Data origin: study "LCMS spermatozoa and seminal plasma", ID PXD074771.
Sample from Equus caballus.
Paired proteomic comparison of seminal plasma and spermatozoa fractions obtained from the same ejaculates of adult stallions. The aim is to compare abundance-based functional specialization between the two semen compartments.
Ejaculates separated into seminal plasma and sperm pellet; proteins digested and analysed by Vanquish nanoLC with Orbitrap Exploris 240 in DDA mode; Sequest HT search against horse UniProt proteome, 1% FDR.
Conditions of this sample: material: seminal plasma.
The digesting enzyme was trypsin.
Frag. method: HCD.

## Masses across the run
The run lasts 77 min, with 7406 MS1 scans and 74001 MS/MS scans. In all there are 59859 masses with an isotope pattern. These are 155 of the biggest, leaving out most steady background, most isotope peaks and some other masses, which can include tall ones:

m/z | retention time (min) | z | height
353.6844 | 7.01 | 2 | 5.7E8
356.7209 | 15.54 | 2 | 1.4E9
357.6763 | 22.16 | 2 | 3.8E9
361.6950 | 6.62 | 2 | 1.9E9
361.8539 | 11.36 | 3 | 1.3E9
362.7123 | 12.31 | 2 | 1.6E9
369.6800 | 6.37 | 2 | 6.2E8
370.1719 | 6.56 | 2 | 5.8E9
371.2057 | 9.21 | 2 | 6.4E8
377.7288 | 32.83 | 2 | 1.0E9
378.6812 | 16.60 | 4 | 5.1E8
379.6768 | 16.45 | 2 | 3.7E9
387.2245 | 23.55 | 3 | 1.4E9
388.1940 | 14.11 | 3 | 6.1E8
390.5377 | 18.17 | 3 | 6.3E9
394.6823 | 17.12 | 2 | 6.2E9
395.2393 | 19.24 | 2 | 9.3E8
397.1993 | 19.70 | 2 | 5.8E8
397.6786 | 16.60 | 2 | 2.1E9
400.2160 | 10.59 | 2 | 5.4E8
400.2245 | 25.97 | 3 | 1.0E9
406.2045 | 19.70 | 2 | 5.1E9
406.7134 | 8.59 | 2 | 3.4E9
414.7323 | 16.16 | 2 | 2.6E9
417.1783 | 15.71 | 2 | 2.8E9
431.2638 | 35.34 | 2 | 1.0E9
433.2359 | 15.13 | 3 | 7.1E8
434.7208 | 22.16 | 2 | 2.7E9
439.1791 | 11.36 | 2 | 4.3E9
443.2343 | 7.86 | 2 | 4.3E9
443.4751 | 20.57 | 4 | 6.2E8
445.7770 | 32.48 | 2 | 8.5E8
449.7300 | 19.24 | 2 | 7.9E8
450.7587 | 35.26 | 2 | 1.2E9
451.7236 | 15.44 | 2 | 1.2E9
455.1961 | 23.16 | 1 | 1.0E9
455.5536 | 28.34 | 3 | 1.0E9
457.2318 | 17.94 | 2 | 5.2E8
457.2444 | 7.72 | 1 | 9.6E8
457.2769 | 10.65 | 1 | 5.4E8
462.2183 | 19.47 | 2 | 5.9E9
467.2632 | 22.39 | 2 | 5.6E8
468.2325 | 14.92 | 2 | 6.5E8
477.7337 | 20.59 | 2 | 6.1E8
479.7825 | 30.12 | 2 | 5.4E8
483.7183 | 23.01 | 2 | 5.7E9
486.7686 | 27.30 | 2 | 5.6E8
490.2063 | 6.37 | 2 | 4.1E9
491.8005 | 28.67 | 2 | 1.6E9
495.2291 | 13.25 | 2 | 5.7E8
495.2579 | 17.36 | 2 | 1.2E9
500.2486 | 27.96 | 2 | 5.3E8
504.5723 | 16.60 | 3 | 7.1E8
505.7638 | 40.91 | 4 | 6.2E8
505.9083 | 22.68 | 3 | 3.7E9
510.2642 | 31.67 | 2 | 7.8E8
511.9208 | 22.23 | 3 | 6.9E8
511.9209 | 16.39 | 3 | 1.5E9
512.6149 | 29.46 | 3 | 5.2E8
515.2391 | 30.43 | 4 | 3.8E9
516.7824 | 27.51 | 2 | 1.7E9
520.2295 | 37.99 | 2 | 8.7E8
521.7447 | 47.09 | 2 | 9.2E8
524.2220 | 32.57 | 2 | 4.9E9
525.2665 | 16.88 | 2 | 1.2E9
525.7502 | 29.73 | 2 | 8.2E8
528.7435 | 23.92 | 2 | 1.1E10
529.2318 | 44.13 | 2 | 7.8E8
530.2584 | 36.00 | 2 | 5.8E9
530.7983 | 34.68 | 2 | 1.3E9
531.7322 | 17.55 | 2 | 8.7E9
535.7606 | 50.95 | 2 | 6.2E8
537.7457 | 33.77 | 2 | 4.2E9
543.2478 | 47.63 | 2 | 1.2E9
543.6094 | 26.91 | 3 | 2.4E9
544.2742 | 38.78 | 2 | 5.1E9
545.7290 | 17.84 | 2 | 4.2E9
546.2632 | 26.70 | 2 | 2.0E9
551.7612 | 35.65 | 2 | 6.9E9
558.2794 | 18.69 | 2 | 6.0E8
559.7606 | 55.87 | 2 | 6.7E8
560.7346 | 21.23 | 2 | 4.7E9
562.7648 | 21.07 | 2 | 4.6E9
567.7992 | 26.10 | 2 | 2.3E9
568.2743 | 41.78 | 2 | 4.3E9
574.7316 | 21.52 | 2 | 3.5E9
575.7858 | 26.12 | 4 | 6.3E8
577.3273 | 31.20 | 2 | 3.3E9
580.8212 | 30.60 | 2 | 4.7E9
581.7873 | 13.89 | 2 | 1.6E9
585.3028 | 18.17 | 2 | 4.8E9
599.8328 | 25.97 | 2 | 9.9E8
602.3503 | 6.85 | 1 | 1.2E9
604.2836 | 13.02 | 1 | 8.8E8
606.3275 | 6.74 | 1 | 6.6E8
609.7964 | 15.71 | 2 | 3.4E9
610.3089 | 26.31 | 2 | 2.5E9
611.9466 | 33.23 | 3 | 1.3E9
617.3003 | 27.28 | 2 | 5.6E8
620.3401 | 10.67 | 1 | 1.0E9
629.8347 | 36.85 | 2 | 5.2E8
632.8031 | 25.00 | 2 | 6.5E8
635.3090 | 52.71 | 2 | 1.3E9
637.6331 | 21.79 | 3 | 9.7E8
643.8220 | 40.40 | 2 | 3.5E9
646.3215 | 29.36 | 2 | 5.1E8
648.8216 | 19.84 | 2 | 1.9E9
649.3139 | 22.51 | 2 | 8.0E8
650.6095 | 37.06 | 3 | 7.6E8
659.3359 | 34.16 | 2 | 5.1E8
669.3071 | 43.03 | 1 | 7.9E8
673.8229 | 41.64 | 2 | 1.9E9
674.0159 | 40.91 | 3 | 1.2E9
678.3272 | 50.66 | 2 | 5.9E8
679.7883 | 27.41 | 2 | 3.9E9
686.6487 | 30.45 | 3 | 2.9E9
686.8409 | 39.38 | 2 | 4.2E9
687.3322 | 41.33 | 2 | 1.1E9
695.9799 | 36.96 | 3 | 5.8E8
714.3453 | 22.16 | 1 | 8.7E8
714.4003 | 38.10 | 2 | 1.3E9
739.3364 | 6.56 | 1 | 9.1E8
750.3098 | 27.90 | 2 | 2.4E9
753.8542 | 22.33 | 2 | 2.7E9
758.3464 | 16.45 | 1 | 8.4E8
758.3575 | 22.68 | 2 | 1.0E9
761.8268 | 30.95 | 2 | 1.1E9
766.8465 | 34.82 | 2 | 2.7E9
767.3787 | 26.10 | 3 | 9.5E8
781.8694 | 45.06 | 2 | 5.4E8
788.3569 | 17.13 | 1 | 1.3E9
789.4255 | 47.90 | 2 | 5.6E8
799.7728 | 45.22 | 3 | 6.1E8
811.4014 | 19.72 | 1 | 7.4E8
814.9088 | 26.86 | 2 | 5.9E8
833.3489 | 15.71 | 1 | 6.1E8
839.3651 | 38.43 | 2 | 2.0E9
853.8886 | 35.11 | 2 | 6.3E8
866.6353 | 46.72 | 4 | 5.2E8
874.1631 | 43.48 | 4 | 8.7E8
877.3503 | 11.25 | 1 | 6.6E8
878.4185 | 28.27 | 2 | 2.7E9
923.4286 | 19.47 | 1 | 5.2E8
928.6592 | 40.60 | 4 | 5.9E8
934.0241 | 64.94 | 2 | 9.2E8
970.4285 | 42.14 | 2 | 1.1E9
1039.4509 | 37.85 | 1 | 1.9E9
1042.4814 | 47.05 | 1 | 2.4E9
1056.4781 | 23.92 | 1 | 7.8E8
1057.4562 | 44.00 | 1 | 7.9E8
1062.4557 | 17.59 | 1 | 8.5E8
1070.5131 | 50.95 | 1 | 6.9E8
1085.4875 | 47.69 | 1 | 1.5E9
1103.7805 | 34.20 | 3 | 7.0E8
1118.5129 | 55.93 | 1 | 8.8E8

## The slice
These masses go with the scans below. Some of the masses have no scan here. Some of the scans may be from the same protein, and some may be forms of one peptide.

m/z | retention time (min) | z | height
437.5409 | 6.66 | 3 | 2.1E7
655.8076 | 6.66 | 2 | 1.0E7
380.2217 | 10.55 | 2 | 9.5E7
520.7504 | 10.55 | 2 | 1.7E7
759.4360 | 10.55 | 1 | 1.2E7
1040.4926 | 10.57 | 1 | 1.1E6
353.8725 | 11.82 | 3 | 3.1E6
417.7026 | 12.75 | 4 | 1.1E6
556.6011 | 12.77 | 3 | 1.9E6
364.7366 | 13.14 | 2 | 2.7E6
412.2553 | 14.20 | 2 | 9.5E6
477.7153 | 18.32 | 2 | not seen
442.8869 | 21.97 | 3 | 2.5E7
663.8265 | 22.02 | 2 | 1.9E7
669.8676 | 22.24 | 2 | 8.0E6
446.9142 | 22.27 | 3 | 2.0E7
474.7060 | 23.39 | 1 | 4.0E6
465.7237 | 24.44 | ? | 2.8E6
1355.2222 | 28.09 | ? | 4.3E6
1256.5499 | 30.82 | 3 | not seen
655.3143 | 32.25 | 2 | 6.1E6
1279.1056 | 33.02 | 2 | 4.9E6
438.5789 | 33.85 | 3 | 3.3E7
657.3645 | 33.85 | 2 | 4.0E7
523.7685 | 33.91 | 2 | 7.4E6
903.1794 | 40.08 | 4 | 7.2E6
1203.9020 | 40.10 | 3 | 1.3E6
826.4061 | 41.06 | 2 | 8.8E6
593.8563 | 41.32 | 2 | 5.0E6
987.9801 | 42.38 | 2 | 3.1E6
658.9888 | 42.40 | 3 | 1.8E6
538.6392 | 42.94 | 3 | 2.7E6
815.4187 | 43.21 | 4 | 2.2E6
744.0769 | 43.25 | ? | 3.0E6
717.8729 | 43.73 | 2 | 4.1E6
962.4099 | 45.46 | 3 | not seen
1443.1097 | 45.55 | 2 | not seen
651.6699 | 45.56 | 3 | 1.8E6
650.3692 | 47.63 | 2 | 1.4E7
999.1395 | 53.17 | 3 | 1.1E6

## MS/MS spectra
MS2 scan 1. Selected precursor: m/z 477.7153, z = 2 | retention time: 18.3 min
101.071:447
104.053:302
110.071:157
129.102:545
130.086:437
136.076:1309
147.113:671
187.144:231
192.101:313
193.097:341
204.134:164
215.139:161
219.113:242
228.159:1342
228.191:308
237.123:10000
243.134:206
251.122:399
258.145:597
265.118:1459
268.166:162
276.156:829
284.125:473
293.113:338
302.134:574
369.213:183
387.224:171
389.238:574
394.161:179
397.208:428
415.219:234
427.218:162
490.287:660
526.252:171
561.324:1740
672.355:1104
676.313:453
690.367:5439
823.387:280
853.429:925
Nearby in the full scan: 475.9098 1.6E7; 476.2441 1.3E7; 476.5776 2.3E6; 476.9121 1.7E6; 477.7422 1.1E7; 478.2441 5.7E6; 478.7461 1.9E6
Ion assignments: 147.113 y1, 676.313 y6, 823.387 y7, 129.102 y1-H2O, 130.086 y1-NH3, 251.122 a2, 104.053 immonium M
Suggested sequence: MFAEEEAK
Assignment confidence: 80%
Competing matches: MFAEEAEK 5%
The order of two neighbouring residues is in doubt.
From: Nucleotide exchange factor SIL1 (SIL1, A0A9L0RT19), if the peptide is right
Likely interfering peptide: TYEATLEK (2+), giving 265.118 b2, 276.156 y2, 389.238 y3, 394.161 b3, 490.287 y4, 561.324 y5, 690.367 y6, 853.429 y7

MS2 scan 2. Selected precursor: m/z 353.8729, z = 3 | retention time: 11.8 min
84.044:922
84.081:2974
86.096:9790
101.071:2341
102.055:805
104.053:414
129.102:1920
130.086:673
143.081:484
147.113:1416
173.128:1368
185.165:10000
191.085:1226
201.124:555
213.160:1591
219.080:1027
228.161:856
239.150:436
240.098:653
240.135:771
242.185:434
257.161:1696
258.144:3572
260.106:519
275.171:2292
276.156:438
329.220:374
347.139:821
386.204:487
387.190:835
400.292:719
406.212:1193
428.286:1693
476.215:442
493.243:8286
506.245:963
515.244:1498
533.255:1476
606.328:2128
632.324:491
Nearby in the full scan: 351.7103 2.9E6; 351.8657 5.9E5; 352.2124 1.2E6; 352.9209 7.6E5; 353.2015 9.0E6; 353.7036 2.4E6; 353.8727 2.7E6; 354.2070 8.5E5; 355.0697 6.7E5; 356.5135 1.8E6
Ion assignments: 147.113 y1, 276.156 y2, 533.255 y4, 632.324 y5, 242.185 b2, 329.220 b3, 428.286 b4, 129.102 y1-H2O, 130.086 y1-NH3, 258.144 y2-H2O, 386.204 y3-H2O, 387.190 y3-NH3, 515.244 y4-H2O, 400.292 a4, 84.044 immonium E-H2O, 84.081 immonium K-NH3, 86.096 immonium L/I, 101.071 immonium Q, 102.055 immonium E
Suggested sequence: KLSVVEQEK
Assignment confidence: 99%
From: phosphopyruvate hydratase (ENO1, A0A3Q2IEM4)

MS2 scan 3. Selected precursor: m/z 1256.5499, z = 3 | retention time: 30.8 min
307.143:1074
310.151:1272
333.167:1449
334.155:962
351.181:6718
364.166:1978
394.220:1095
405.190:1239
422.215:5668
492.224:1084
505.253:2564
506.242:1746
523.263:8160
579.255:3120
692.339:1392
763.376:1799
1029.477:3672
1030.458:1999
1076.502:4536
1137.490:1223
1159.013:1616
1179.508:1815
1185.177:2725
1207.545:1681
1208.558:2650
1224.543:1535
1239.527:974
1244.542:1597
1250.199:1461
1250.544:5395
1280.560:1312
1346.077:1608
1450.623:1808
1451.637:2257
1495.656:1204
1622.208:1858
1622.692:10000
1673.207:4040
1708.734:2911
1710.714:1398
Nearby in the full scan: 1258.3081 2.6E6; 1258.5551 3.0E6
Ion assignments: 307.143 y2, 364.166 y3, 492.224 y4, 579.255 y5, 692.339 y6, 763.376 y7, 1076.502 y10, 1207.545 y11, 1451.637 y13, 1137.490 y19^2, 1622.692 y29^2, 1673.207 y30^2, 1708.734 y31^2, 1185.177 y32^3, 351.181 b3, 422.215 b4, 523.263 b5, 1280.560 b23^2, 1346.077 b24^2, 1450.623 y25-H2O^2, 333.167 b3-H2O, 334.155 b3-NH3, 405.190 b4-NH3, 505.253 b5-H2O, 506.242 b5-NH3, 394.220 a4, 1250.199 p-H2O^3, 1250.544 p-NH3^3, 310.151 internal HAT, 1208.558 y11+i
Suggested sequence: VNHATPSAAYAHSADRDWYSDN(+0.98)EMPSEALSQGC(+57.02)K with an M+1 precursor
Assignment confidence: 85%
From: Alkaline phosphatase (ALPL, A0A3Q2GYF5)

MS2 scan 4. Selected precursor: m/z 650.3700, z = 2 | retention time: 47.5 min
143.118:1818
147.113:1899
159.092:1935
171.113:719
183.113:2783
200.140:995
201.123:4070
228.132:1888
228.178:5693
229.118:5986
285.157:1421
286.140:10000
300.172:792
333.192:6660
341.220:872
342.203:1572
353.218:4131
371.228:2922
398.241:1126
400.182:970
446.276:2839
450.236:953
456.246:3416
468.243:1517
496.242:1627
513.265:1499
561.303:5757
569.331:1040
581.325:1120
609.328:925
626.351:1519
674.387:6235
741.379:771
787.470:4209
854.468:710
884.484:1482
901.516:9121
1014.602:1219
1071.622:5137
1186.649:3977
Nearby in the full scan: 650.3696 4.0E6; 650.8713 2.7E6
Ion assignments: 147.113 y1, 333.192 y2, 446.276 y3, 561.303 y4, 674.387 y5, 787.470 y6, 901.516 y7, 1014.602 y8, 1071.622 y9, 1186.649 y10, 229.118 b2, 286.140 b3, 513.265 b5, 626.351 b6, 854.468 b8, 884.484 y7-NH3, 496.242 b5-NH3, 609.328 b6-NH3, 201.123 a2, 143.118 internal GL-CO, 171.113 internal GL, 200.140 internal LN-CO, 228.132 internal LN, 285.157 internal GLN, 300.172 internal IW, 341.220 internal LNL, 342.203 internal LID, 398.241 internal GLNL, 400.182 internal DGLN, 456.246 internal NLID, 159.092 immonium W
Suggested sequence: LDGLNLIDIWK
Assignment confidence: 99%
From: Alkaline phosphatase (ALPL, A0A3Q2GYF5)

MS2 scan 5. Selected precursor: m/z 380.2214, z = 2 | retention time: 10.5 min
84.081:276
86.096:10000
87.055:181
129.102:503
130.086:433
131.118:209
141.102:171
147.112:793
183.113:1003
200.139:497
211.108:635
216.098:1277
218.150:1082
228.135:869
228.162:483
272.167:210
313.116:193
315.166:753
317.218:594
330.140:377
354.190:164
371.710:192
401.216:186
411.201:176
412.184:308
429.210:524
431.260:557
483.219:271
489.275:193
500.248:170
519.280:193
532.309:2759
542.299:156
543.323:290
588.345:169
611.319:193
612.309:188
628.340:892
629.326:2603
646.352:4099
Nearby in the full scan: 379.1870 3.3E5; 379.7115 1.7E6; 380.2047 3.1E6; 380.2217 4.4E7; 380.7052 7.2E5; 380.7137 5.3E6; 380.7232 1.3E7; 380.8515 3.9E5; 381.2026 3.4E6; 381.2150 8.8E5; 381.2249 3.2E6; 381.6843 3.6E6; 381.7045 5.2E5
Ion assignments: 147.112 y1, 218.150 y2, 317.218 y3, 431.260 y4, 532.309 y5, 646.352 y6, 228.135 b2, 129.102 y1-H2O, 130.086 y1-NH3, 628.340 y6-H2O, 629.326 y6-NH3, 315.166 y6-NH3^2, 211.108 b2-NH3, 200.139 a2, 371.710 p-NH3^2, 216.098 internal NT, 330.140 internal NTN, 429.210 internal NTNV, 84.081 immonium K-NH3, 86.096 immonium L/I, 87.055 immonium N
Suggested sequence: LNTNVAK
Assignment confidence: 99%
From: Alkaline phosphatase (ALPL, A0A3Q2GYF5)

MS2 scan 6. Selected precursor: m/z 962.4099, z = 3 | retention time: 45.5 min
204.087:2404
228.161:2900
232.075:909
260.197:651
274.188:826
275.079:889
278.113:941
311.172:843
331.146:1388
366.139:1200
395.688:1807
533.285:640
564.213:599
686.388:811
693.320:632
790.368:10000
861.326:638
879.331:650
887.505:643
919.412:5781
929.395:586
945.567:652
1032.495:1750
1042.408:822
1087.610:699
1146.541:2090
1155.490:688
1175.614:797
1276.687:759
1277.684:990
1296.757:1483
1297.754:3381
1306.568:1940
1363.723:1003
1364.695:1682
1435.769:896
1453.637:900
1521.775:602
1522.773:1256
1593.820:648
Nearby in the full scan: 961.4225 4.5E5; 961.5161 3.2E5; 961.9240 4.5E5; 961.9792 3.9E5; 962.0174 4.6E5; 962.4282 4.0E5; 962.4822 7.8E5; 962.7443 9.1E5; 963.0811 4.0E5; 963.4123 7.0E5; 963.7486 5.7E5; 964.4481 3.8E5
Ion assignments: 274.188 y2, 533.285 y4, 693.320 y5, 790.368 y6, 395.688 y6^2, 919.412 y7, 1032.495 y8, 1146.541 y9, 1306.568 y10, 1453.637 y11, 564.213 b5, 879.331 b7, 1042.408 b8, 1155.490 b9, 861.326 b7-H2O, 275.079 internal C(+57.02)N, 278.113 internal YN
Suggested sequence: TSC(+57.02)NTWEYIYNFC(+57.02)NIEPC(+57.02)C(+57.02)VVR
Assignment confidence: 99%
From: Beta-defensin (DEFB113, A0A3Q2HJN6)
Likely interfering peptide: VAC(+57.02)ASASTTEEC(+57.02)IALVLK (2+), giving 260.197 y2, 331.146 b3, 1276.687 y11, 1363.723 y12, 1521.775 y14

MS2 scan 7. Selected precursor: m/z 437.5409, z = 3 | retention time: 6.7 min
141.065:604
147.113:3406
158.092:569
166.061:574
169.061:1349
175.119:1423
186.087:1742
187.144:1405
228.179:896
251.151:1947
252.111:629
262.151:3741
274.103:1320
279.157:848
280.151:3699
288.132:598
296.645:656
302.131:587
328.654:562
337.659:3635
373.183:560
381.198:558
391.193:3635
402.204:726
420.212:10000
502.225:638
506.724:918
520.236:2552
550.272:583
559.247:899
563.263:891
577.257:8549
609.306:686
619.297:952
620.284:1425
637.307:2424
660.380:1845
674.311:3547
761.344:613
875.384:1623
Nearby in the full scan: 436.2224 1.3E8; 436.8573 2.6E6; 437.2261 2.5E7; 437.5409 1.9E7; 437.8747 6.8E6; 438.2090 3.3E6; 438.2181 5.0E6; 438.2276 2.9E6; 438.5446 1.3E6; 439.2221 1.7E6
Ion assignments: 175.119 y1, 262.151 y2, 391.193 y3, 520.236 y4, 577.257 y5, 674.311 y6, 337.659 y6^2, 761.344 y7, 875.384 y8, 506.724 y9^2, 563.263 y10^2, 186.087 b2, 550.272 b5, 637.307 b6, 373.183 y3-H2O, 502.225 y4-H2O, 252.111 y4-NH3^2, 559.247 y5-H2O, 328.654 y6-H2O^2, 169.061 b2-NH3, 619.297 b6-H2O, 620.284 b6-NH3, 158.092 a2, 609.306 a6, 251.151 internal LH
Suggested sequence: GQLHNSPGEESR
Assignment confidence: 99%
From: Alkaline phosphatase (ALPL, A0A3Q2GYF5)

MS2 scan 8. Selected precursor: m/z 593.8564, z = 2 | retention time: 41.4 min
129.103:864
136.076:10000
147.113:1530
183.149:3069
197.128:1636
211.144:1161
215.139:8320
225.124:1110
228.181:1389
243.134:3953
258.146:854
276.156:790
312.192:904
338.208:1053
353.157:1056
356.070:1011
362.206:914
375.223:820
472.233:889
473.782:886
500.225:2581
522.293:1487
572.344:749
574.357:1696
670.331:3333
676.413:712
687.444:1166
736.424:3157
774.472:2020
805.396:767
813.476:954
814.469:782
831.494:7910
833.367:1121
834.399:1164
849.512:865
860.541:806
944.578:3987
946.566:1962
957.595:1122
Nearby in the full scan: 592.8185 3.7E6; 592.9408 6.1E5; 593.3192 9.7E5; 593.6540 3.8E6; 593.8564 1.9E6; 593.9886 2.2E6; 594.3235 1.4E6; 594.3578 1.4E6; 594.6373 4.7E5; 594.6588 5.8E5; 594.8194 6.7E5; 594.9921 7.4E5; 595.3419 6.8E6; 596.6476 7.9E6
Ion assignments: 147.113 y1, 574.357 y5, 687.444 y6, 774.472 y7, 831.494 y8, 944.578 y9, 243.134 b2, 129.103 y1-H2O, 813.476 y8-H2O, 814.469 y8-NH3, 225.124 b2-H2O, 338.208 b3-H2O, 215.139 a2, 258.146 internal LGS
Suggested sequence: ELLGSINSLLK
Assignment confidence: 99%
From: Nucleotide exchange factor SIL1 (SIL1, A0A9L0RT19)

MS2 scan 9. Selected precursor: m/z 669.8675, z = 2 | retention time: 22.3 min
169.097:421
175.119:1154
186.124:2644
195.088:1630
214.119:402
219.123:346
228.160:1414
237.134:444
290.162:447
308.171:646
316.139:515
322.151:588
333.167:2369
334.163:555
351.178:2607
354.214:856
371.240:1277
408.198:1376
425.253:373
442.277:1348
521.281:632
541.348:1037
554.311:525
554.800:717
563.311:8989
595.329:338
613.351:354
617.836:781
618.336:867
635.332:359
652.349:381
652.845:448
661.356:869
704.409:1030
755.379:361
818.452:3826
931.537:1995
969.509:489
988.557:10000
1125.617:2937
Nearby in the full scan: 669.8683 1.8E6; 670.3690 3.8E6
Ion assignments: 175.119 y1, 371.240 y3, 442.277 y4, 541.348 y5, 704.409 y6, 818.452 y7, 931.537 y8, 988.557 y9, 1125.617 y10, 563.311 y10^2, 214.119 b2, 351.178 b3, 408.198 b4, 521.281 b5, 635.332 b6, 354.214 y3-NH3, 425.253 y4-NH3, 554.800 y10-NH3^2, 333.167 b3-H2O, 186.124 a2, 661.356 p-NH3^2, 169.097 internal AP, 195.088 internal HG, 237.134 internal VH, 308.171 internal HGI
Suggested sequence: NVHGINYVAPVR
Assignment confidence: 99%
From: Dipeptidyl peptidase 1 (CTSC, A0A3Q2LHV6)

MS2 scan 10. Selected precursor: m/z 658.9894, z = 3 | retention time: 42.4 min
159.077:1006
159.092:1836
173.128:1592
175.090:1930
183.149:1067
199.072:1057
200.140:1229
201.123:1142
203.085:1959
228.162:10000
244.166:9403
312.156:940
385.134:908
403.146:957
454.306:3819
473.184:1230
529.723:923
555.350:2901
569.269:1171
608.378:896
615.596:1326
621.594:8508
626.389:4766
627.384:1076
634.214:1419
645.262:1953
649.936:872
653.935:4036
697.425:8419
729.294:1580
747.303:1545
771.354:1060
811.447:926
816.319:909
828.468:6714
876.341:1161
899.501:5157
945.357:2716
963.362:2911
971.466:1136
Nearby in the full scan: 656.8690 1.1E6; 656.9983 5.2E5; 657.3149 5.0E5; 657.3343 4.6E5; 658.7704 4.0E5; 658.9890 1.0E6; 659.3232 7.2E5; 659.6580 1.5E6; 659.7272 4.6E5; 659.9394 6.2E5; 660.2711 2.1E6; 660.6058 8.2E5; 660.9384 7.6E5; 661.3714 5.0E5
Ion assignments: 244.166 y2, 454.306 y4, 555.350 y5, 626.389 y6, 697.425 y7, 828.468 y8, 899.501 y9, 159.077 b2, 403.146 b4, 634.214 b6, 747.303 b7, 876.341 b8, 608.378 y6-H2O, 385.134 b4-H2O, 729.294 b7-H2O, 945.357 b9-H2O, 173.128 internal SI-CO, 175.090 internal AM-CO, 201.123 internal SI, 203.085 internal AM
Suggested sequence: GTDEC(+57.02)AIESIAMAATPIPK
Assignment confidence: 99%
From: Dipeptidyl peptidase 1 (CTSC, A0A3Q2LHV6)

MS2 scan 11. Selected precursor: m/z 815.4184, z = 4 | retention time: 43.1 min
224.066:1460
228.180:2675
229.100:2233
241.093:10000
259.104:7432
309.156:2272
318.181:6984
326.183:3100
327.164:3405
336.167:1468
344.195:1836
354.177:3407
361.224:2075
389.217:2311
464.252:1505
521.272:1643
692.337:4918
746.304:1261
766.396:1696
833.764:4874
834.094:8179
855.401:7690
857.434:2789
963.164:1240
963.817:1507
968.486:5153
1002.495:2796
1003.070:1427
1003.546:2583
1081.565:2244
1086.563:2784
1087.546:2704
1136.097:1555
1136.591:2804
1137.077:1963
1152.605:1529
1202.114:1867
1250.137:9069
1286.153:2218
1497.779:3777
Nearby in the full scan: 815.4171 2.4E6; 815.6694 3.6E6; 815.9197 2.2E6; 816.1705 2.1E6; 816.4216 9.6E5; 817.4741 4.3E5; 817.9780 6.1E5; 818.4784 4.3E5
Ion assignments: 464.252 y4, 521.272 y5, 692.337 y7, 855.401 y8, 968.486 y9, 1081.565 y10, 1152.605 y11, 1497.779 y14, 1086.563 y20^2, 1136.097 y21^2, 1250.137 y23^2, 833.764 y23^3, 857.434 y24^3, 963.164 y27^3, 259.104 b3, 241.093 b3-H2O, 354.177 b4-H2O, 1137.077 b22-H2O^2, 229.100 internal PM, 318.181 internal IFG, 389.217 internal FGLA, 834.094 y23^3+i, 1136.591 y21^2+i
Suggested sequence: GNSIFGLAPMVSDTDKKPFTAILYGNGPGYK
Assignment confidence: 90%
From: Alkaline phosphatase (ALPL, A0A3Q2GYF5)

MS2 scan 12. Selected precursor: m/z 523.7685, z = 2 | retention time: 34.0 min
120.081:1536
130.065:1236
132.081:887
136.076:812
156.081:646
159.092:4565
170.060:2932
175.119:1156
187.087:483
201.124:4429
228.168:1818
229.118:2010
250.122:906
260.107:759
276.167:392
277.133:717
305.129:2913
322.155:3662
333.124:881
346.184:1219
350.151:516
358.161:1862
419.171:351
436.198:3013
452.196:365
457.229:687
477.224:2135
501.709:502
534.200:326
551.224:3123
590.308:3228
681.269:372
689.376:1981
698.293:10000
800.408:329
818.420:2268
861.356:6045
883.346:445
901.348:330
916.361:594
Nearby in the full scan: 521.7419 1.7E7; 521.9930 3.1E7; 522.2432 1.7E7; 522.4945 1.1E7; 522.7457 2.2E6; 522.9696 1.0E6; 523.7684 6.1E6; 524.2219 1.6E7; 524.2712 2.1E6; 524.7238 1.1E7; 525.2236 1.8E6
Ion assignments: 175.119 y1, 346.184 y4, 477.224 y5, 590.308 y6, 689.376 y7, 818.420 y8, 229.118 b2, 358.161 b3, 457.229 b4, 800.408 y8-H2O, 201.124 a2
Suggested sequence: DIEVIMGGGR
Assignment confidence: 99%
From: Alkaline phosphatase (ALPL, A0A3Q2GYF5)
Likely interfering peptide: WYFDC(+57.02)TR (2+), giving 276.167 y2, 350.151 b2, 436.198 y3, 551.224 y4, 698.293 y5, 861.356 y6

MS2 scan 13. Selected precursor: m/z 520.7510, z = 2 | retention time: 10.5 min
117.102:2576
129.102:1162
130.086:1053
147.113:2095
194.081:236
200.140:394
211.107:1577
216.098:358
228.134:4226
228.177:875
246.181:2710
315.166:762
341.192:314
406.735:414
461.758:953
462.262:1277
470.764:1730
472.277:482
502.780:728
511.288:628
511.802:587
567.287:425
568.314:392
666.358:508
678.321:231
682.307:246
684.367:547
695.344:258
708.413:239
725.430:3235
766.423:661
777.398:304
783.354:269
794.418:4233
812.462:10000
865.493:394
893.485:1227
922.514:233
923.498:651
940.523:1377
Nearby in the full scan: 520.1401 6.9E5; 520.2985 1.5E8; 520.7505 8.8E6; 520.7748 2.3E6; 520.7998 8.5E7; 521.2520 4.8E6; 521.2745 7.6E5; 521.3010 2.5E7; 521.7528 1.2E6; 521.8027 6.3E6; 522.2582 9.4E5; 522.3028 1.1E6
Ion assignments: 147.113 y1, 682.307 y6, 783.354 y7, 130.086 y1-NH3, 129.102 a2
Suggested sequence: VGTTSETMSK
Assignment confidence: 90%
From: Dipeptidyl peptidase 1 (CTSC, A0A3Q2LHV6)
Likely interfering peptide: VQSPRPEVK (2+), giving 228.134 b2, 246.181 y2, 315.166 b3, 472.277 y4, 725.430 y6, 794.418 b7, 812.462 y7, 893.485 b8, 940.523 y8

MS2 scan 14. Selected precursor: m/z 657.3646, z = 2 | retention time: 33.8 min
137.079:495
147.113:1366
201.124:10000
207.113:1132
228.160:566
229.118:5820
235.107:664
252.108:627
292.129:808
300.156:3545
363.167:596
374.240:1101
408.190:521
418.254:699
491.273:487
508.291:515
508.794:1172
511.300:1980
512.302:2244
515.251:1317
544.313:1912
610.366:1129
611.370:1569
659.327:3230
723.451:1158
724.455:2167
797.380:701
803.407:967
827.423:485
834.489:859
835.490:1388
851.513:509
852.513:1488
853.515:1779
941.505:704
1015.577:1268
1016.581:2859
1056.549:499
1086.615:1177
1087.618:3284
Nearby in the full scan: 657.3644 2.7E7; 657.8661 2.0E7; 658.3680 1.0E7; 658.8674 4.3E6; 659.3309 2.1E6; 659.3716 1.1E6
Ion assignments: 147.113 y1, 374.240 y3, 511.300 y4, 610.366 y5, 723.451 y6, 851.513 y7, 229.118 b2, 300.156 b3, 834.489 y7-NH3, 201.124 a2, 207.113 internal AY-CO, 235.107 internal AY, 252.108 internal HN, 292.129 internal YQ, 363.167 internal AYQ
Suggested sequence: DIAYQLVHNIK
Assignment confidence: 99%
From: Alkaline phosphatase (ALPL, A0A3Q2GYF5)

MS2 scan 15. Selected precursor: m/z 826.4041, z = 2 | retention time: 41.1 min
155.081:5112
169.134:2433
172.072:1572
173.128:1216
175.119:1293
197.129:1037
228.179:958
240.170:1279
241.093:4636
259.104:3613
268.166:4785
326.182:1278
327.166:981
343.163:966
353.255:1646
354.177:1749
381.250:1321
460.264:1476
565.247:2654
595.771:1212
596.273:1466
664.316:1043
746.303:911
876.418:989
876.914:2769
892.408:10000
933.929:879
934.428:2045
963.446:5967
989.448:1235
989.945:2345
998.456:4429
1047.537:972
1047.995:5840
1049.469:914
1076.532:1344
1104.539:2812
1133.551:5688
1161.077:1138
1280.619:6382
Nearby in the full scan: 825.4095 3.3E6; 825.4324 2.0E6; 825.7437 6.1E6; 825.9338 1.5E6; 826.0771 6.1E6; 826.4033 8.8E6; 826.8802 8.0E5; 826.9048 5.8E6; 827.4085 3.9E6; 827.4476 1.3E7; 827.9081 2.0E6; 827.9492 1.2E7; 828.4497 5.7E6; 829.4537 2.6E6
Ion assignments: 565.247 y5, 664.316 y6, 892.408 y8, 963.446 y9, 1076.532 y10, 1133.551 y11, 1280.619 y12, 172.072 b2, 259.104 b3, 241.093 b3-H2O, 354.177 b4-H2O
Suggested sequence: GNSIFGLAPMVSDTDK
Assignment confidence: 99%
From: Alkaline phosphatase (ALPL, A0A3Q2GYF5)

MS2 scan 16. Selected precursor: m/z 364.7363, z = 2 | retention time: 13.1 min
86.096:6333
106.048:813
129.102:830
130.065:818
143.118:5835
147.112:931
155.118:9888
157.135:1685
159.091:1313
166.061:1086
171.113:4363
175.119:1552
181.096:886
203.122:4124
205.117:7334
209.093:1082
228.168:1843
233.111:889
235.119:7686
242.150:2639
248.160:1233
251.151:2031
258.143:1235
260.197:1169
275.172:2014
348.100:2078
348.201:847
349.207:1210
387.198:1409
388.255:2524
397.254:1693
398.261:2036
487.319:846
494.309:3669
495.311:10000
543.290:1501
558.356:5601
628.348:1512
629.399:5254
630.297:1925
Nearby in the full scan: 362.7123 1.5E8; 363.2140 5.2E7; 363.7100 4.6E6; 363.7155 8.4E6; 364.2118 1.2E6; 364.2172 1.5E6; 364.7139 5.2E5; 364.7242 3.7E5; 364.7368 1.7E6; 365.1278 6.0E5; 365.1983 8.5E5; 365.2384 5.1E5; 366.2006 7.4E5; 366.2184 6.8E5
Ion assignments: 147.112 y1, 275.172 y2, 388.255 y3, 487.319 y4, 558.356 y5, 629.399 y6, 171.113 b2, 242.150 b3, 129.102 y1-H2O, 258.143 y2-NH3, 143.118 a2, 86.096 immonium L/I
Suggested sequence: VAAVIQK
Assignment confidence: 99%
From: Bleomycin hydrolase (BLMH, A0A9L0SFE8)

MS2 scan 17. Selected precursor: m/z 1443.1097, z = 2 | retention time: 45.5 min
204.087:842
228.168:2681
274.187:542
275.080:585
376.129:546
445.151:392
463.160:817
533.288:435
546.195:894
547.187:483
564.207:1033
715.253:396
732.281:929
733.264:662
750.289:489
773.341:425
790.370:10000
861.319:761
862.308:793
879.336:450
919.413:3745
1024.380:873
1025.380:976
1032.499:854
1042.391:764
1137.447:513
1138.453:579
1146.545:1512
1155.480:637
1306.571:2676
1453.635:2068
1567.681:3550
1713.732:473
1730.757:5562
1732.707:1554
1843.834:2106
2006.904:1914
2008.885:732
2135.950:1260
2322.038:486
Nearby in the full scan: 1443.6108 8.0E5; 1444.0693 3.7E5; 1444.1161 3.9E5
The same neutral mass as scan 6, at another charge and at about the same time. The peaks in common include scan 6's y2, y4, y6, y7, y8, y9, y10 and y11.
Ion assignments: 274.187 y2, 533.288 y4, 790.370 y6, 919.413 y7, 1032.499 y8, 1146.545 y9, 1306.571 y10, 1453.635 y11, 1567.681 y12, 1730.757 y13, 1843.834 y14, 2006.904 y15, 2135.950 y16, 2322.038 y17, 463.160 b4, 564.207 b5, 750.289 b6, 879.336 b7, 1042.391 b8, 1155.480 b9, 773.341 y6-NH3, 1713.732 y13-NH3, 445.151 b4-H2O, 546.195 b5-H2O, 547.187 b5-NH3, 732.281 b6-H2O, 733.264 b6-NH3, 861.319 b7-H2O, 862.308 b7-NH3, 1024.380 b8-H2O, 1025.380 b8-NH3, 1138.453 b9-NH3, 275.080 internal C(+57.02)N, 376.129 internal C(+57.02)NT
Suggested sequence: TSC(+57.02)NTWEYIYNFC(+57.02)NIEPC(+57.02)C(+57.02)VVR
Assignment confidence: 99%
From: Beta-defensin (DEFB113, A0A3Q2HJN6)

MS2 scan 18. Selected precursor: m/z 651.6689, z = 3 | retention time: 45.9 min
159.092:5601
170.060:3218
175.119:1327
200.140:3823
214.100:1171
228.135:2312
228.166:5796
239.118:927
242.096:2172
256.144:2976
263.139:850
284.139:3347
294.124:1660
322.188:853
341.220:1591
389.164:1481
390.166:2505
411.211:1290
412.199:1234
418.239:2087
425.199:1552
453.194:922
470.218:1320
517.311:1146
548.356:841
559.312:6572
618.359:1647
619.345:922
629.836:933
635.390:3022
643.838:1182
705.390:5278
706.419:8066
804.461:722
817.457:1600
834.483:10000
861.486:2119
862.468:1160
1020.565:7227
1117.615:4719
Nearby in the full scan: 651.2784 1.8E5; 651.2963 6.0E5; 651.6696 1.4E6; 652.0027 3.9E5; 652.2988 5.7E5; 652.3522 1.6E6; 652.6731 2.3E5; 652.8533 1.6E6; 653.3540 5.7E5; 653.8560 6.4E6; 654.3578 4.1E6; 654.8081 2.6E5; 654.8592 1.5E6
Ion assignments: 175.119 y1, 418.239 y4, 517.311 y5, 618.359 y6, 705.390 y7, 804.461 y8, 861.486 y9, 228.135 b2, 341.220 b3, 200.140 a2
Suggested sequence: NIIMFLGDGMGVSTVTAAR
Assignment confidence: 99%
From: Alkaline phosphatase (ALPL, A0A3Q2GYF5)
Likely interfering peptide: WPWQASLLFR (2+), giving 284.139 b2, 322.188 y2, 470.218 b3, 548.356 y4, 635.390 y5, 834.483 y7, 1020.565 y8, 1117.615 y9

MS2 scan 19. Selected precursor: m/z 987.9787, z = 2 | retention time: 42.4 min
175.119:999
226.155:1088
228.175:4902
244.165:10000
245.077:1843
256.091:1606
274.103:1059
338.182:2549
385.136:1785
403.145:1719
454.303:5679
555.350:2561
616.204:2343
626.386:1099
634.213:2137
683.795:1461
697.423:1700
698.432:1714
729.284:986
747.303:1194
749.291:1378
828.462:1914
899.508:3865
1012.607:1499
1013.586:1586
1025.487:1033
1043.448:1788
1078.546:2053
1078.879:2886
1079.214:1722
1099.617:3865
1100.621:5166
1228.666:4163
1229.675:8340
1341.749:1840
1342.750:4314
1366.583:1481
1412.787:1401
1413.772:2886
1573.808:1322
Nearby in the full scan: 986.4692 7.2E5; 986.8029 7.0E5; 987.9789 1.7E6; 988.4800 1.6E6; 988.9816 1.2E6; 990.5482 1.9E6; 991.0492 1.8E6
Same neutral mass as scan 10, in a different charge state and at about the same time. Shared peaks include that scan's b7, y2, y4, y5, y6, y7, y8 and y9.
Ion assignments: 244.165 y2, 454.303 y4, 555.350 y5, 626.386 y6, 697.423 y7, 828.462 y8, 899.508 y9, 1099.617 y11, 1228.666 y12, 1341.749 y13, 1412.787 y14, 274.103 b3, 403.145 b4, 634.213 b6, 747.303 b7, 226.155 y2-H2O, 256.091 b3-H2O, 385.136 b4-H2O, 616.204 b6-H2O, 729.284 b7-H2O, 245.077 internal DE, 1100.621 y11+i
Suggested sequence: GTDEC(+57.02)AIESIAMAATPIPK
Assignment confidence: 99%
From: Dipeptidyl peptidase 1 (CTSC, A0A3Q2LHV6)

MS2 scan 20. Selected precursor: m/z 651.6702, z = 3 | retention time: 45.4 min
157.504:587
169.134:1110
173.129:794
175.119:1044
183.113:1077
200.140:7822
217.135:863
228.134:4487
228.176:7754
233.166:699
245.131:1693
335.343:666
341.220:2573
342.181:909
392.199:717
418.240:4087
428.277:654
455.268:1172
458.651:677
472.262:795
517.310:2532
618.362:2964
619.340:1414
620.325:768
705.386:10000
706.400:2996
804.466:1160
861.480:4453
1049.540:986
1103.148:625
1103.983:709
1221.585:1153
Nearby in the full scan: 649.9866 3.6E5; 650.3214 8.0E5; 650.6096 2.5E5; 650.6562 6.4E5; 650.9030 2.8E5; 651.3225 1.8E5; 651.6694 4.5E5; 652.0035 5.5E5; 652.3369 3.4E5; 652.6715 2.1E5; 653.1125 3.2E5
Same precursor as scan 18 and at about the same time. Shared peaks include scan 18's b3, y1, y4, y5, y6, y7, y8 and y9.
Ion assignments: 175.119 y1, 418.240 y4, 517.310 y5, 618.362 y6, 705.386 y7, 804.466 y8, 861.480 y9, 1049.540 y11, 1221.585 y13, 228.134 b2, 341.220 b3, 472.262 b4, 200.140 a2, 217.135 internal IM-CO, 245.131 internal IM, 392.199 internal IMF
Suggested sequence: NIIMFLGDGMGVSTVTAAR
Assignment confidence: 99%
From: Alkaline phosphatase (ALPL, A0A3Q2GYF5)

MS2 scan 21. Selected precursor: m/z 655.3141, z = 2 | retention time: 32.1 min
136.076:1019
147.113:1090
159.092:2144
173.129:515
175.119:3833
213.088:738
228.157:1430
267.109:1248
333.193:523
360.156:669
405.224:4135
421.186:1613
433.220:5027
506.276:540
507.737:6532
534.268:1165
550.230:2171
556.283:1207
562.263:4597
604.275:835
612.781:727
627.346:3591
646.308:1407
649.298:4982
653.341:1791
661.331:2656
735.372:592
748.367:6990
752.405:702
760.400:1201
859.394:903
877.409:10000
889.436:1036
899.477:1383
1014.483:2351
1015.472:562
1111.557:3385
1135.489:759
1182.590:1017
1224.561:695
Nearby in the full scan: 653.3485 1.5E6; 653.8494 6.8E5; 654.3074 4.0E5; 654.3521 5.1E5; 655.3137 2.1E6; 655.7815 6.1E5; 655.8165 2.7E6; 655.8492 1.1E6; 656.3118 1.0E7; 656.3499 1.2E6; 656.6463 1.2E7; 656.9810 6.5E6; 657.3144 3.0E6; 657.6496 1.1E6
Ion assignments: 175.119 y1, 421.186 y3, 550.230 y4, 649.298 y5, 748.367 y6, 877.409 y7, 507.737 y8^2, 433.220 b4, 562.263 b5, 661.331 b6, 760.400 b7, 889.436 b8, 859.394 y7-H2O, 405.224 a4, 534.268 a5, 646.308 p-H2O^2, 267.109 internal HE, 360.156 internal VEM
Suggested sequence: (-17.03)-QALHEVVEMDR
Assignment confidence: 99%
From: Alkaline phosphatase (ALPL, A0A3Q2GYF5)
Likely interfering peptide: KAPDFVFYAPR (2+), giving 506.276 y4, 653.341 y5, 752.405 y6, 899.477 y7, 1111.557 y9, 1182.590 y10

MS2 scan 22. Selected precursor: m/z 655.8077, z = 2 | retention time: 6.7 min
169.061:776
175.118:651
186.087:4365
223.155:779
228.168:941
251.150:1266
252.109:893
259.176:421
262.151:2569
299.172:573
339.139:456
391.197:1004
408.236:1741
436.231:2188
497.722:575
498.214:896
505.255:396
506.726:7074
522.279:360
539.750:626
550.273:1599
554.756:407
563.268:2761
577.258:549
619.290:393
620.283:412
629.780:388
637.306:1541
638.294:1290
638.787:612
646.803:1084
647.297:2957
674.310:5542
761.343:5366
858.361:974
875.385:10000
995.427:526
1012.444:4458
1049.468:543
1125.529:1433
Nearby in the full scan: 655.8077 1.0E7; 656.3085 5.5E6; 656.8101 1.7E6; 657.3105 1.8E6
Same neutral mass as scan 7, in a different charge state and at about the same time. The peaks in common include that scan's y2, y3, y5, y6, y7, y8, y9^2 and y10^2.
Ion assignments: 175.118 y1, 262.151 y2, 391.197 y3, 577.258 y5, 674.310 y6, 761.343 y7, 875.385 y8, 1012.444 y9, 506.726 y9^2, 1125.529 y10, 563.268 y10^2, 186.087 b2, 299.172 b3, 436.231 b4, 550.273 b5, 637.306 b6, 1049.468 b10, 858.361 y8-NH3, 995.427 y9-NH3, 497.722 y9-H2O^2, 498.214 y9-NH3^2, 554.756 y10-NH3^2, 169.061 b2-NH3, 619.290 b6-H2O, 620.283 b6-NH3, 408.236 a4, 522.279 a5, 646.803 p-H2O^2, 647.297 p-NH3^2, 223.155 internal LH-CO, 251.150 internal LH, 252.109 internal HN, 339.139 internal HNS
Suggested sequence: GQLHNSPGEESR
Assignment confidence: 99%
From: Alkaline phosphatase (ALPL, A0A3Q2GYF5)

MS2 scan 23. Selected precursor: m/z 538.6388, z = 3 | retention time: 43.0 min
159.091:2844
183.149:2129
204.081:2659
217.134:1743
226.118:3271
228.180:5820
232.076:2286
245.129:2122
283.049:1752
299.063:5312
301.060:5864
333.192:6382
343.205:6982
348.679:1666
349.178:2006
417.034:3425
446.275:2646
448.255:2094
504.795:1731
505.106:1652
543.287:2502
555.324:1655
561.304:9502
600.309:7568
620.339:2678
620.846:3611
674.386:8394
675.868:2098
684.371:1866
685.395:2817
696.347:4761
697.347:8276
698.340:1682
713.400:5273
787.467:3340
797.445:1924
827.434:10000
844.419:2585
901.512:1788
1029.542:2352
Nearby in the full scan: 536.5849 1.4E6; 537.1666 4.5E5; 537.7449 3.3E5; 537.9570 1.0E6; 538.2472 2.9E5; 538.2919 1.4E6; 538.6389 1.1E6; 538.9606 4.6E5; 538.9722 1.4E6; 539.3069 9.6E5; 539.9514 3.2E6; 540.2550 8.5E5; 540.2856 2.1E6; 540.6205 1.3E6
Compared with scan 4, this peptide measures about 314.17 Da heavier. The peaks in common include scan 4's y2, y3, y4, y5, y6 and y7. Moved by the same mass: scan 4's b2 to 543.287 (b5 here), b3 to 600.309 (b6 here), b5 to 827.434 (b8 here).
Ion assignments: 333.192 y2, 446.275 y3, 561.304 y4, 674.386 y5, 787.467 y6, 901.512 y7, 543.287 b5, 600.309 b6, 827.434 b8, 159.091 immonium W
Suggested sequence: GTRLDGLNLIDIWK
Assignment confidence: 99%
From: Alkaline phosphatase (ALPL, A0A3Q2GYF5)
Likely interfering peptide: FPQPLTMLEHLASK (3+), giving 245.129 b2, 555.324 y5, 684.371 b6, 797.445 y7, 1029.542 y9

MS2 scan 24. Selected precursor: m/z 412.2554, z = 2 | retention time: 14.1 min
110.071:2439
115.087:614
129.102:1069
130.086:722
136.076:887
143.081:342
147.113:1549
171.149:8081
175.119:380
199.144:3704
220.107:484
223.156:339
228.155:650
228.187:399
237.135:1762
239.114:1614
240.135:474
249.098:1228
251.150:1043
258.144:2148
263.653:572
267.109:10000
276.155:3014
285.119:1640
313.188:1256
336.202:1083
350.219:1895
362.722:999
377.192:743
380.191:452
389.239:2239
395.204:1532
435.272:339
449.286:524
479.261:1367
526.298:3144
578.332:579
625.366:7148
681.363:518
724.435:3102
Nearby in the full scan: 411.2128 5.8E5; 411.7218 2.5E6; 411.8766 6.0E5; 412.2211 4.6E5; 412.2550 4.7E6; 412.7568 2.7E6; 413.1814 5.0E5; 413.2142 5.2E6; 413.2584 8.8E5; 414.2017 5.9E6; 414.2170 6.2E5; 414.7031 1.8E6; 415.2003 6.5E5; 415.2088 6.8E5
Ion assignments: 147.113 y1, 276.155 y2, 389.239 y3, 526.298 y4, 263.653 y4^2, 625.366 y5, 313.188 y5^2, 724.435 y6, 362.722 y6^2, 199.144 b2, 435.272 b4, 129.102 y1-H2O, 130.086 y1-NH3, 258.144 y2-H2O, 171.149 a2, 223.156 internal HL-CO, 237.135 internal VH, 251.150 internal HL, 336.202 internal VVH, 350.219 internal VHL, 380.191 internal HLE, 449.286 internal VVHL, 479.261 internal VHLE, 110.071 immonium H
Suggested sequence: VVVHLEK
Assignment confidence: 99%
From: Dipeptidyl peptidase 1 (CTSC, A0A3Q2LHV6)

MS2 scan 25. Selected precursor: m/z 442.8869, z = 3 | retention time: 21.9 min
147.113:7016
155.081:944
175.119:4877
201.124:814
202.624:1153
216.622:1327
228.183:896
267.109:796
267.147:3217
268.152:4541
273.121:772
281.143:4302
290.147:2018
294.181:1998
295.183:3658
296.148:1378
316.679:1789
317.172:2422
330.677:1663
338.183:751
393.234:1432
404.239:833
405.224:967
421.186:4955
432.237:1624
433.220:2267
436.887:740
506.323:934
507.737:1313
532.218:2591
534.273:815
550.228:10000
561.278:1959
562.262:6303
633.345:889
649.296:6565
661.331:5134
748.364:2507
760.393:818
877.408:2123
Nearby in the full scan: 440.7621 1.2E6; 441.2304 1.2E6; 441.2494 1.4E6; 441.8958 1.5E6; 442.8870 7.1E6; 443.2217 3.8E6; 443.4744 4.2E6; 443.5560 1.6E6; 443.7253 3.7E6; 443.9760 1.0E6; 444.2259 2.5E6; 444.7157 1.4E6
Relative to scan 21, the neutral mass is about 17.03 Da heavier. The peaks in common include that scan's y1, y3, y4, y5, y6, y7 and y8^2.
Ion assignments: 175.119 y1, 290.147 y2, 421.186 y3, 550.228 y4, 649.296 y5, 748.364 y6, 877.408 y7, 507.737 y8^2, 273.121 y2-NH3, 532.218 y4-H2O, 432.237 b4-H2O, 433.220 b4-NH3, 216.622 b4-H2O^2, 561.278 b5-H2O, 562.262 b5-NH3, 281.143 b5-H2O^2, 661.331 b6-NH3, 330.677 b6-H2O^2, 760.393 b7-NH3, 436.887 p-H2O^3, 267.109 internal HE
Suggested sequence: QALHEVVEMDR
Assignment confidence: 99%
From: Alkaline phosphatase (ALPL, A0A3Q2GYF5)

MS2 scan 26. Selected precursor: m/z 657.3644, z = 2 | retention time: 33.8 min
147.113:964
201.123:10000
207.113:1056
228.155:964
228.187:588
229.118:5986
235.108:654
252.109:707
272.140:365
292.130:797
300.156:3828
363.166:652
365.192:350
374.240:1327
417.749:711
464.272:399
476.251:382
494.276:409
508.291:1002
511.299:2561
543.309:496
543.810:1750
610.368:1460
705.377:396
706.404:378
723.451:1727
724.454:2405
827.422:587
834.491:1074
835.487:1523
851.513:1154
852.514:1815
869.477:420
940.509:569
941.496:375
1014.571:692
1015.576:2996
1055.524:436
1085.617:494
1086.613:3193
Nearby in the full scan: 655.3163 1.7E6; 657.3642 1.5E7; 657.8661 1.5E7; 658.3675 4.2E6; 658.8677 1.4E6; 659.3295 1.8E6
The same precursor as scan 14 and at about the same time. Shared peaks include that scan's b2, b3, y1, y3, y4, y5, y6 and y7.
Ion assignments: 147.113 y1, 374.240 y3, 511.299 y4, 610.368 y5, 723.451 y6, 851.513 y7, 1014.571 y8, 1085.617 y9, 543.309 y9^2, 229.118 b2, 300.156 b3, 494.276 y4-NH3, 834.491 y7-NH3, 417.749 y7-NH3^2, 201.123 a2, 207.113 internal AY-CO, 235.108 internal AY, 252.109 internal HN, 292.130 internal YQ, 363.166 internal AYQ, 365.192 internal HNI, 476.251 internal IAYQ
Suggested sequence: DIAYQLVHNIK
Assignment confidence: 99%
From: Alkaline phosphatase (ALPL, A0A3Q2GYF5)

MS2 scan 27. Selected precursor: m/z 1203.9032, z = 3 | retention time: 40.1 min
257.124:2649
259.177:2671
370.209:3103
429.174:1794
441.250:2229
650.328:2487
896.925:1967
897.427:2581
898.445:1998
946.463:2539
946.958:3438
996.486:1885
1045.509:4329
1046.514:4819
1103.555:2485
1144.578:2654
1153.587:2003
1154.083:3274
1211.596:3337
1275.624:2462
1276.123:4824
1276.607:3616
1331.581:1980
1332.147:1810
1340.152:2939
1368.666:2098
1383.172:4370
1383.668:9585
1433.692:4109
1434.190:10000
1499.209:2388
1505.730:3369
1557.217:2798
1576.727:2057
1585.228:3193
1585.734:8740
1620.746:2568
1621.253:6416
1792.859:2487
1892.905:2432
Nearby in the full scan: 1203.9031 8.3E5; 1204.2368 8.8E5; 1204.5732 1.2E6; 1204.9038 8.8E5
Ion assignments: 650.328 y6, 898.445 y8, 1045.509 y9, 1144.578 y10, 1368.666 y12, 1505.730 y13, 1620.746 y14, 1792.859 y16, 896.925 y16^2, 946.463 y17^2, 1046.514 y19^2, 1153.587 y21^2, 1275.624 y23^2, 1383.172 y25^2, 1433.692 y26^2, 1499.209 y27^2, 1585.228 y29^2, 370.209 b4, 441.250 b5, 1576.727 y29-NH3^2, 257.124 internal GQA, 897.427 y16^2+i, 946.958 y17^2+i, 1154.083 y21^2+i, 1276.123 y23^2+i, 1383.668 y25^2+i, 1434.190 y26^2+i, 1585.734 y29^2+i
Suggested sequence: AIGQAGDMTSQEDTLTVVTADHSHVFTFGGYTPR
Assignment confidence: 99%
From: Alkaline phosphatase (ALPL, A0A3Q2GYF5)

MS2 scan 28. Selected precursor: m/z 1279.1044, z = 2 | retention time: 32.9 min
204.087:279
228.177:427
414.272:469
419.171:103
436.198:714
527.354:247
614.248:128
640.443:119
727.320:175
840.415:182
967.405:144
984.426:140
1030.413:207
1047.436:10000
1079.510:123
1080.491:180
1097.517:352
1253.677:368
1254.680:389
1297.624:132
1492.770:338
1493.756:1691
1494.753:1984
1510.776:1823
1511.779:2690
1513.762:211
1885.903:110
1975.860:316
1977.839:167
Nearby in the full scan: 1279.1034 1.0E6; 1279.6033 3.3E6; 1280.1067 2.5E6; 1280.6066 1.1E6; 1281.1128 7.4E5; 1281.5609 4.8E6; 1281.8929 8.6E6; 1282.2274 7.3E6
Ion assignments: none made
Suggested sequence: unknown

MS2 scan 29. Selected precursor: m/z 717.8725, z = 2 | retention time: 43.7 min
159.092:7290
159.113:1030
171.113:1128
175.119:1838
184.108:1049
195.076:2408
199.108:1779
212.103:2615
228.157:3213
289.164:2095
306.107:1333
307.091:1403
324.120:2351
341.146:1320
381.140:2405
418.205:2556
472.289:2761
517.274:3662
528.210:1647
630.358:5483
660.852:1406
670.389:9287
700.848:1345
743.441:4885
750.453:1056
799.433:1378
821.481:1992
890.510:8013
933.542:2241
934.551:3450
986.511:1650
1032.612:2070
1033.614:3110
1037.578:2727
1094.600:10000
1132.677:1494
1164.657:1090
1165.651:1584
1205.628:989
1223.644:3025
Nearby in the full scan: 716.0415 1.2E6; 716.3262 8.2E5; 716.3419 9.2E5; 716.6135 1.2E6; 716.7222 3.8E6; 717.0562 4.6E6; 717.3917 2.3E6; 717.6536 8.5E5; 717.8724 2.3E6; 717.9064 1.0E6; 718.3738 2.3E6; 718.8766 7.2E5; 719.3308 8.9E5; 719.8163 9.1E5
Ion assignments: 175.119 y1, 289.164 y3, 418.205 y4, 517.274 y5, 630.358 y6, 743.441 y7, 890.510 y8, 1037.578 y9, 1094.600 y10, 1223.644 y11, 660.852 y12^2, 212.103 b2, 341.146 b3, 1205.628 y11-H2O, 195.076 b2-NH3, 324.120 b3-NH3, 381.140 b4-NH3, 528.210 b5-NH3, 184.108 a2
Suggested sequence: NPEGFFLLVEGGR
Assignment confidence: 99%
From: Alkaline phosphatase (ALPL, A0A3Q2GYF5)
Likely interfering peptide: LVVLHLEEVMWEPTPSLR (3+), giving 472.289 y4, 670.389 y6, 799.433 y7, 933.542 b8, 1032.612 b9

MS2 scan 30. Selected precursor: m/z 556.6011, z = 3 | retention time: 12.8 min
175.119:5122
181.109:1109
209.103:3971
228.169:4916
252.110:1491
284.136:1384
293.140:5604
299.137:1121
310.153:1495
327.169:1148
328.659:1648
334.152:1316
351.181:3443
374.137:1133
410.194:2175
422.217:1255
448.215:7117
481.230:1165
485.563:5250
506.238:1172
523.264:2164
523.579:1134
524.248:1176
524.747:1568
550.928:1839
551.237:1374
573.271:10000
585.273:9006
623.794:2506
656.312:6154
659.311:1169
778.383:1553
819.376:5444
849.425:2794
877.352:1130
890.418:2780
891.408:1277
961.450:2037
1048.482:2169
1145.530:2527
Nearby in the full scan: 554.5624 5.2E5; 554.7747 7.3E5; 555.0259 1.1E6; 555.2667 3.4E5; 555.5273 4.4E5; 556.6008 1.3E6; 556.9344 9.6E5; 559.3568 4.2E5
Ion assignments: 175.119 y1, 448.215 y4, 585.273 y5, 293.140 y5^2, 656.312 y6, 328.659 y6^2, 819.376 y7, 410.194 y7^2, 890.418 y8, 961.450 y9, 481.230 y9^2, 1048.482 y10, 524.747 y10^2, 1145.530 y11, 573.271 y11^2, 623.794 y12^2, 659.311 y13^2, 485.563 y14^3, 523.579 y15^3, 351.181 b3, 422.217 b4, 523.264 b5, 778.383 b8, 849.425 b9, 284.136 y5-H2O^2, 334.152 b3-NH3, 506.238 b5-NH3, 550.928 p-NH3^3, 181.109 internal HA-CO, 209.103 internal HA, 252.110 internal NH, 310.153 internal HAT, 327.169 internal PSAA
Suggested sequence: VNHATPSAAYAHSADR
Assignment confidence: 99%
From: Alkaline phosphatase (ALPL, A0A3Q2GYF5)

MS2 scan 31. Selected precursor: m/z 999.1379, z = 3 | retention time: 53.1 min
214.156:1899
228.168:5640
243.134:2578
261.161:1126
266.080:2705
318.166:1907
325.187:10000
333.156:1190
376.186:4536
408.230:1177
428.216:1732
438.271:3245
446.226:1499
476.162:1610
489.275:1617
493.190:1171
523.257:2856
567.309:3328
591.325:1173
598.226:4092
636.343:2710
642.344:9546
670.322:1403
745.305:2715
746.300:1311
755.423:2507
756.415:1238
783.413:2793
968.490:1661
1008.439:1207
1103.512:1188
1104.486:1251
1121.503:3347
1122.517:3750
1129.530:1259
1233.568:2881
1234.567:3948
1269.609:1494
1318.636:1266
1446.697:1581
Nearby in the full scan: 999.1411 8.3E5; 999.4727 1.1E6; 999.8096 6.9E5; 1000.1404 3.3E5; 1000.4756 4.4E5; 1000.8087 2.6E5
Ion assignments: none made
Suggested sequence: unassigned

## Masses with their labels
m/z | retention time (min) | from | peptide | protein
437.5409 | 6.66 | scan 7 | GQLHNSPGEESR | ALPL
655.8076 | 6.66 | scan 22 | GQLHNSPGEESR | ALPL
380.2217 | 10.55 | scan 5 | LNTNVAK | ALPL
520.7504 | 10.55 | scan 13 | VGTTSETMSK | CTSC
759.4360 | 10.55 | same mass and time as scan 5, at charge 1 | LNTNVAK | ALPL
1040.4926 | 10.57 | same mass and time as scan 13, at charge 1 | VGTTSETMSK | CTSC
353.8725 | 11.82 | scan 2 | KLSVVEQEK | ENO1
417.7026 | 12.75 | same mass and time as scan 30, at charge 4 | VNHATPSAAYAHSADR | ALPL
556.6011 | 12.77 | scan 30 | VNHATPSAAYAHSADR | ALPL
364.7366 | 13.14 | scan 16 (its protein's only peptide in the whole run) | VAAVIQK | BLMH (rests on one peptide)
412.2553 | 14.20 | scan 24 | VVVHLEK | CTSC
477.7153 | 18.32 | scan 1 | MFAEEEAK (uncertain) | SIL1, if the peptide is right
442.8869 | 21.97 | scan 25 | QALHEVVEMDR | ALPL
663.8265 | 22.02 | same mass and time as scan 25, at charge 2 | QALHEVVEMDR | ALPL
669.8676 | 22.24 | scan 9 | NVHGINYVAPVR | CTSC
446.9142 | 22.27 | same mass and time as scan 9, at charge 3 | NVHGINYVAPVR | CTSC
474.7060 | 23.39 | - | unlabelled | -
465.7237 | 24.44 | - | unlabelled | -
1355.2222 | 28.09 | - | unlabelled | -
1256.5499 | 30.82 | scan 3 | VNHATPSAAYAHSADRDWYSDN(+0.98)EMPSEALSQGC(+57.02)K with an M+1 precursor | ALPL
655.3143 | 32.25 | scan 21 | (-17.03)-QALHEVVEMDR | ALPL
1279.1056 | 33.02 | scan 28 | unlabelled | -
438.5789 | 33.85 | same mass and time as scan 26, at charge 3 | DIAYQLVHNIK | ALPL
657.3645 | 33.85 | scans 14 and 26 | DIAYQLVHNIK | ALPL
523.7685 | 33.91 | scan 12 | DIEVIMGGGR | ALPL
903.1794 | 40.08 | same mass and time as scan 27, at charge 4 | AIGQAGDMTSQEDTLTVVTADHSHVFTFGGYTPR | ALPL
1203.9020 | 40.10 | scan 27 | AIGQAGDMTSQEDTLTVVTADHSHVFTFGGYTPR | ALPL
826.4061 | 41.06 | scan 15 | GNSIFGLAPMVSDTDK | ALPL
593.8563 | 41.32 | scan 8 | ELLGSINSLLK | SIL1
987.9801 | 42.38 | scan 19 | GTDEC(+57.02)AIESIAMAATPIPK | CTSC
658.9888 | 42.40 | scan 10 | GTDEC(+57.02)AIESIAMAATPIPK | CTSC
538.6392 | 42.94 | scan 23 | GTRLDGLNLIDIWK | ALPL
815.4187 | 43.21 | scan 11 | GNSIFGLAPMVSDTDKKPFTAILYGNGPGYK | ALPL
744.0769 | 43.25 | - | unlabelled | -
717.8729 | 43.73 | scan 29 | NPEGFFLLVEGGR | ALPL
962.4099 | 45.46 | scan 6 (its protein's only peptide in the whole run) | TSC(+57.02)NTWEYIYNFC(+57.02)NIEPC(+57.02)C(+57.02)VVR | DEFB113 (rests on one peptide)
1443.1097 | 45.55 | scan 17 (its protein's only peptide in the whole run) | TSC(+57.02)NTWEYIYNFC(+57.02)NIEPC(+57.02)C(+57.02)VVR | DEFB113 (rests on one peptide)
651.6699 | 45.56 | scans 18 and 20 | NIIMFLGDGMGVSTVTAAR | ALPL
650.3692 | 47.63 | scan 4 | LDGLNLIDIWK | ALPL
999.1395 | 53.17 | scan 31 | unlabelled | -

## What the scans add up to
- Scans 3, 4, 5, 7, 11, 12, 14, 15, 18, 20, 21, 22, 23, 25, 26, 27, 29 and 30: 14 peptides of Alkaline phosphatase (ALPL, A0A3Q2GYF5). These scans cover residues 131-156, 160-171, 254-308, 329-342, 408-420 and 432-507 of its 609 residues.
- Scans 9, 10, 13, 19 and 24: 4 peptides of Dipeptidyl peptidase 1 (CTSC, A0A3Q2LHV6). These scans cover residues 164-170, 242-251, 339-350 and 544-562 of its 563 residues.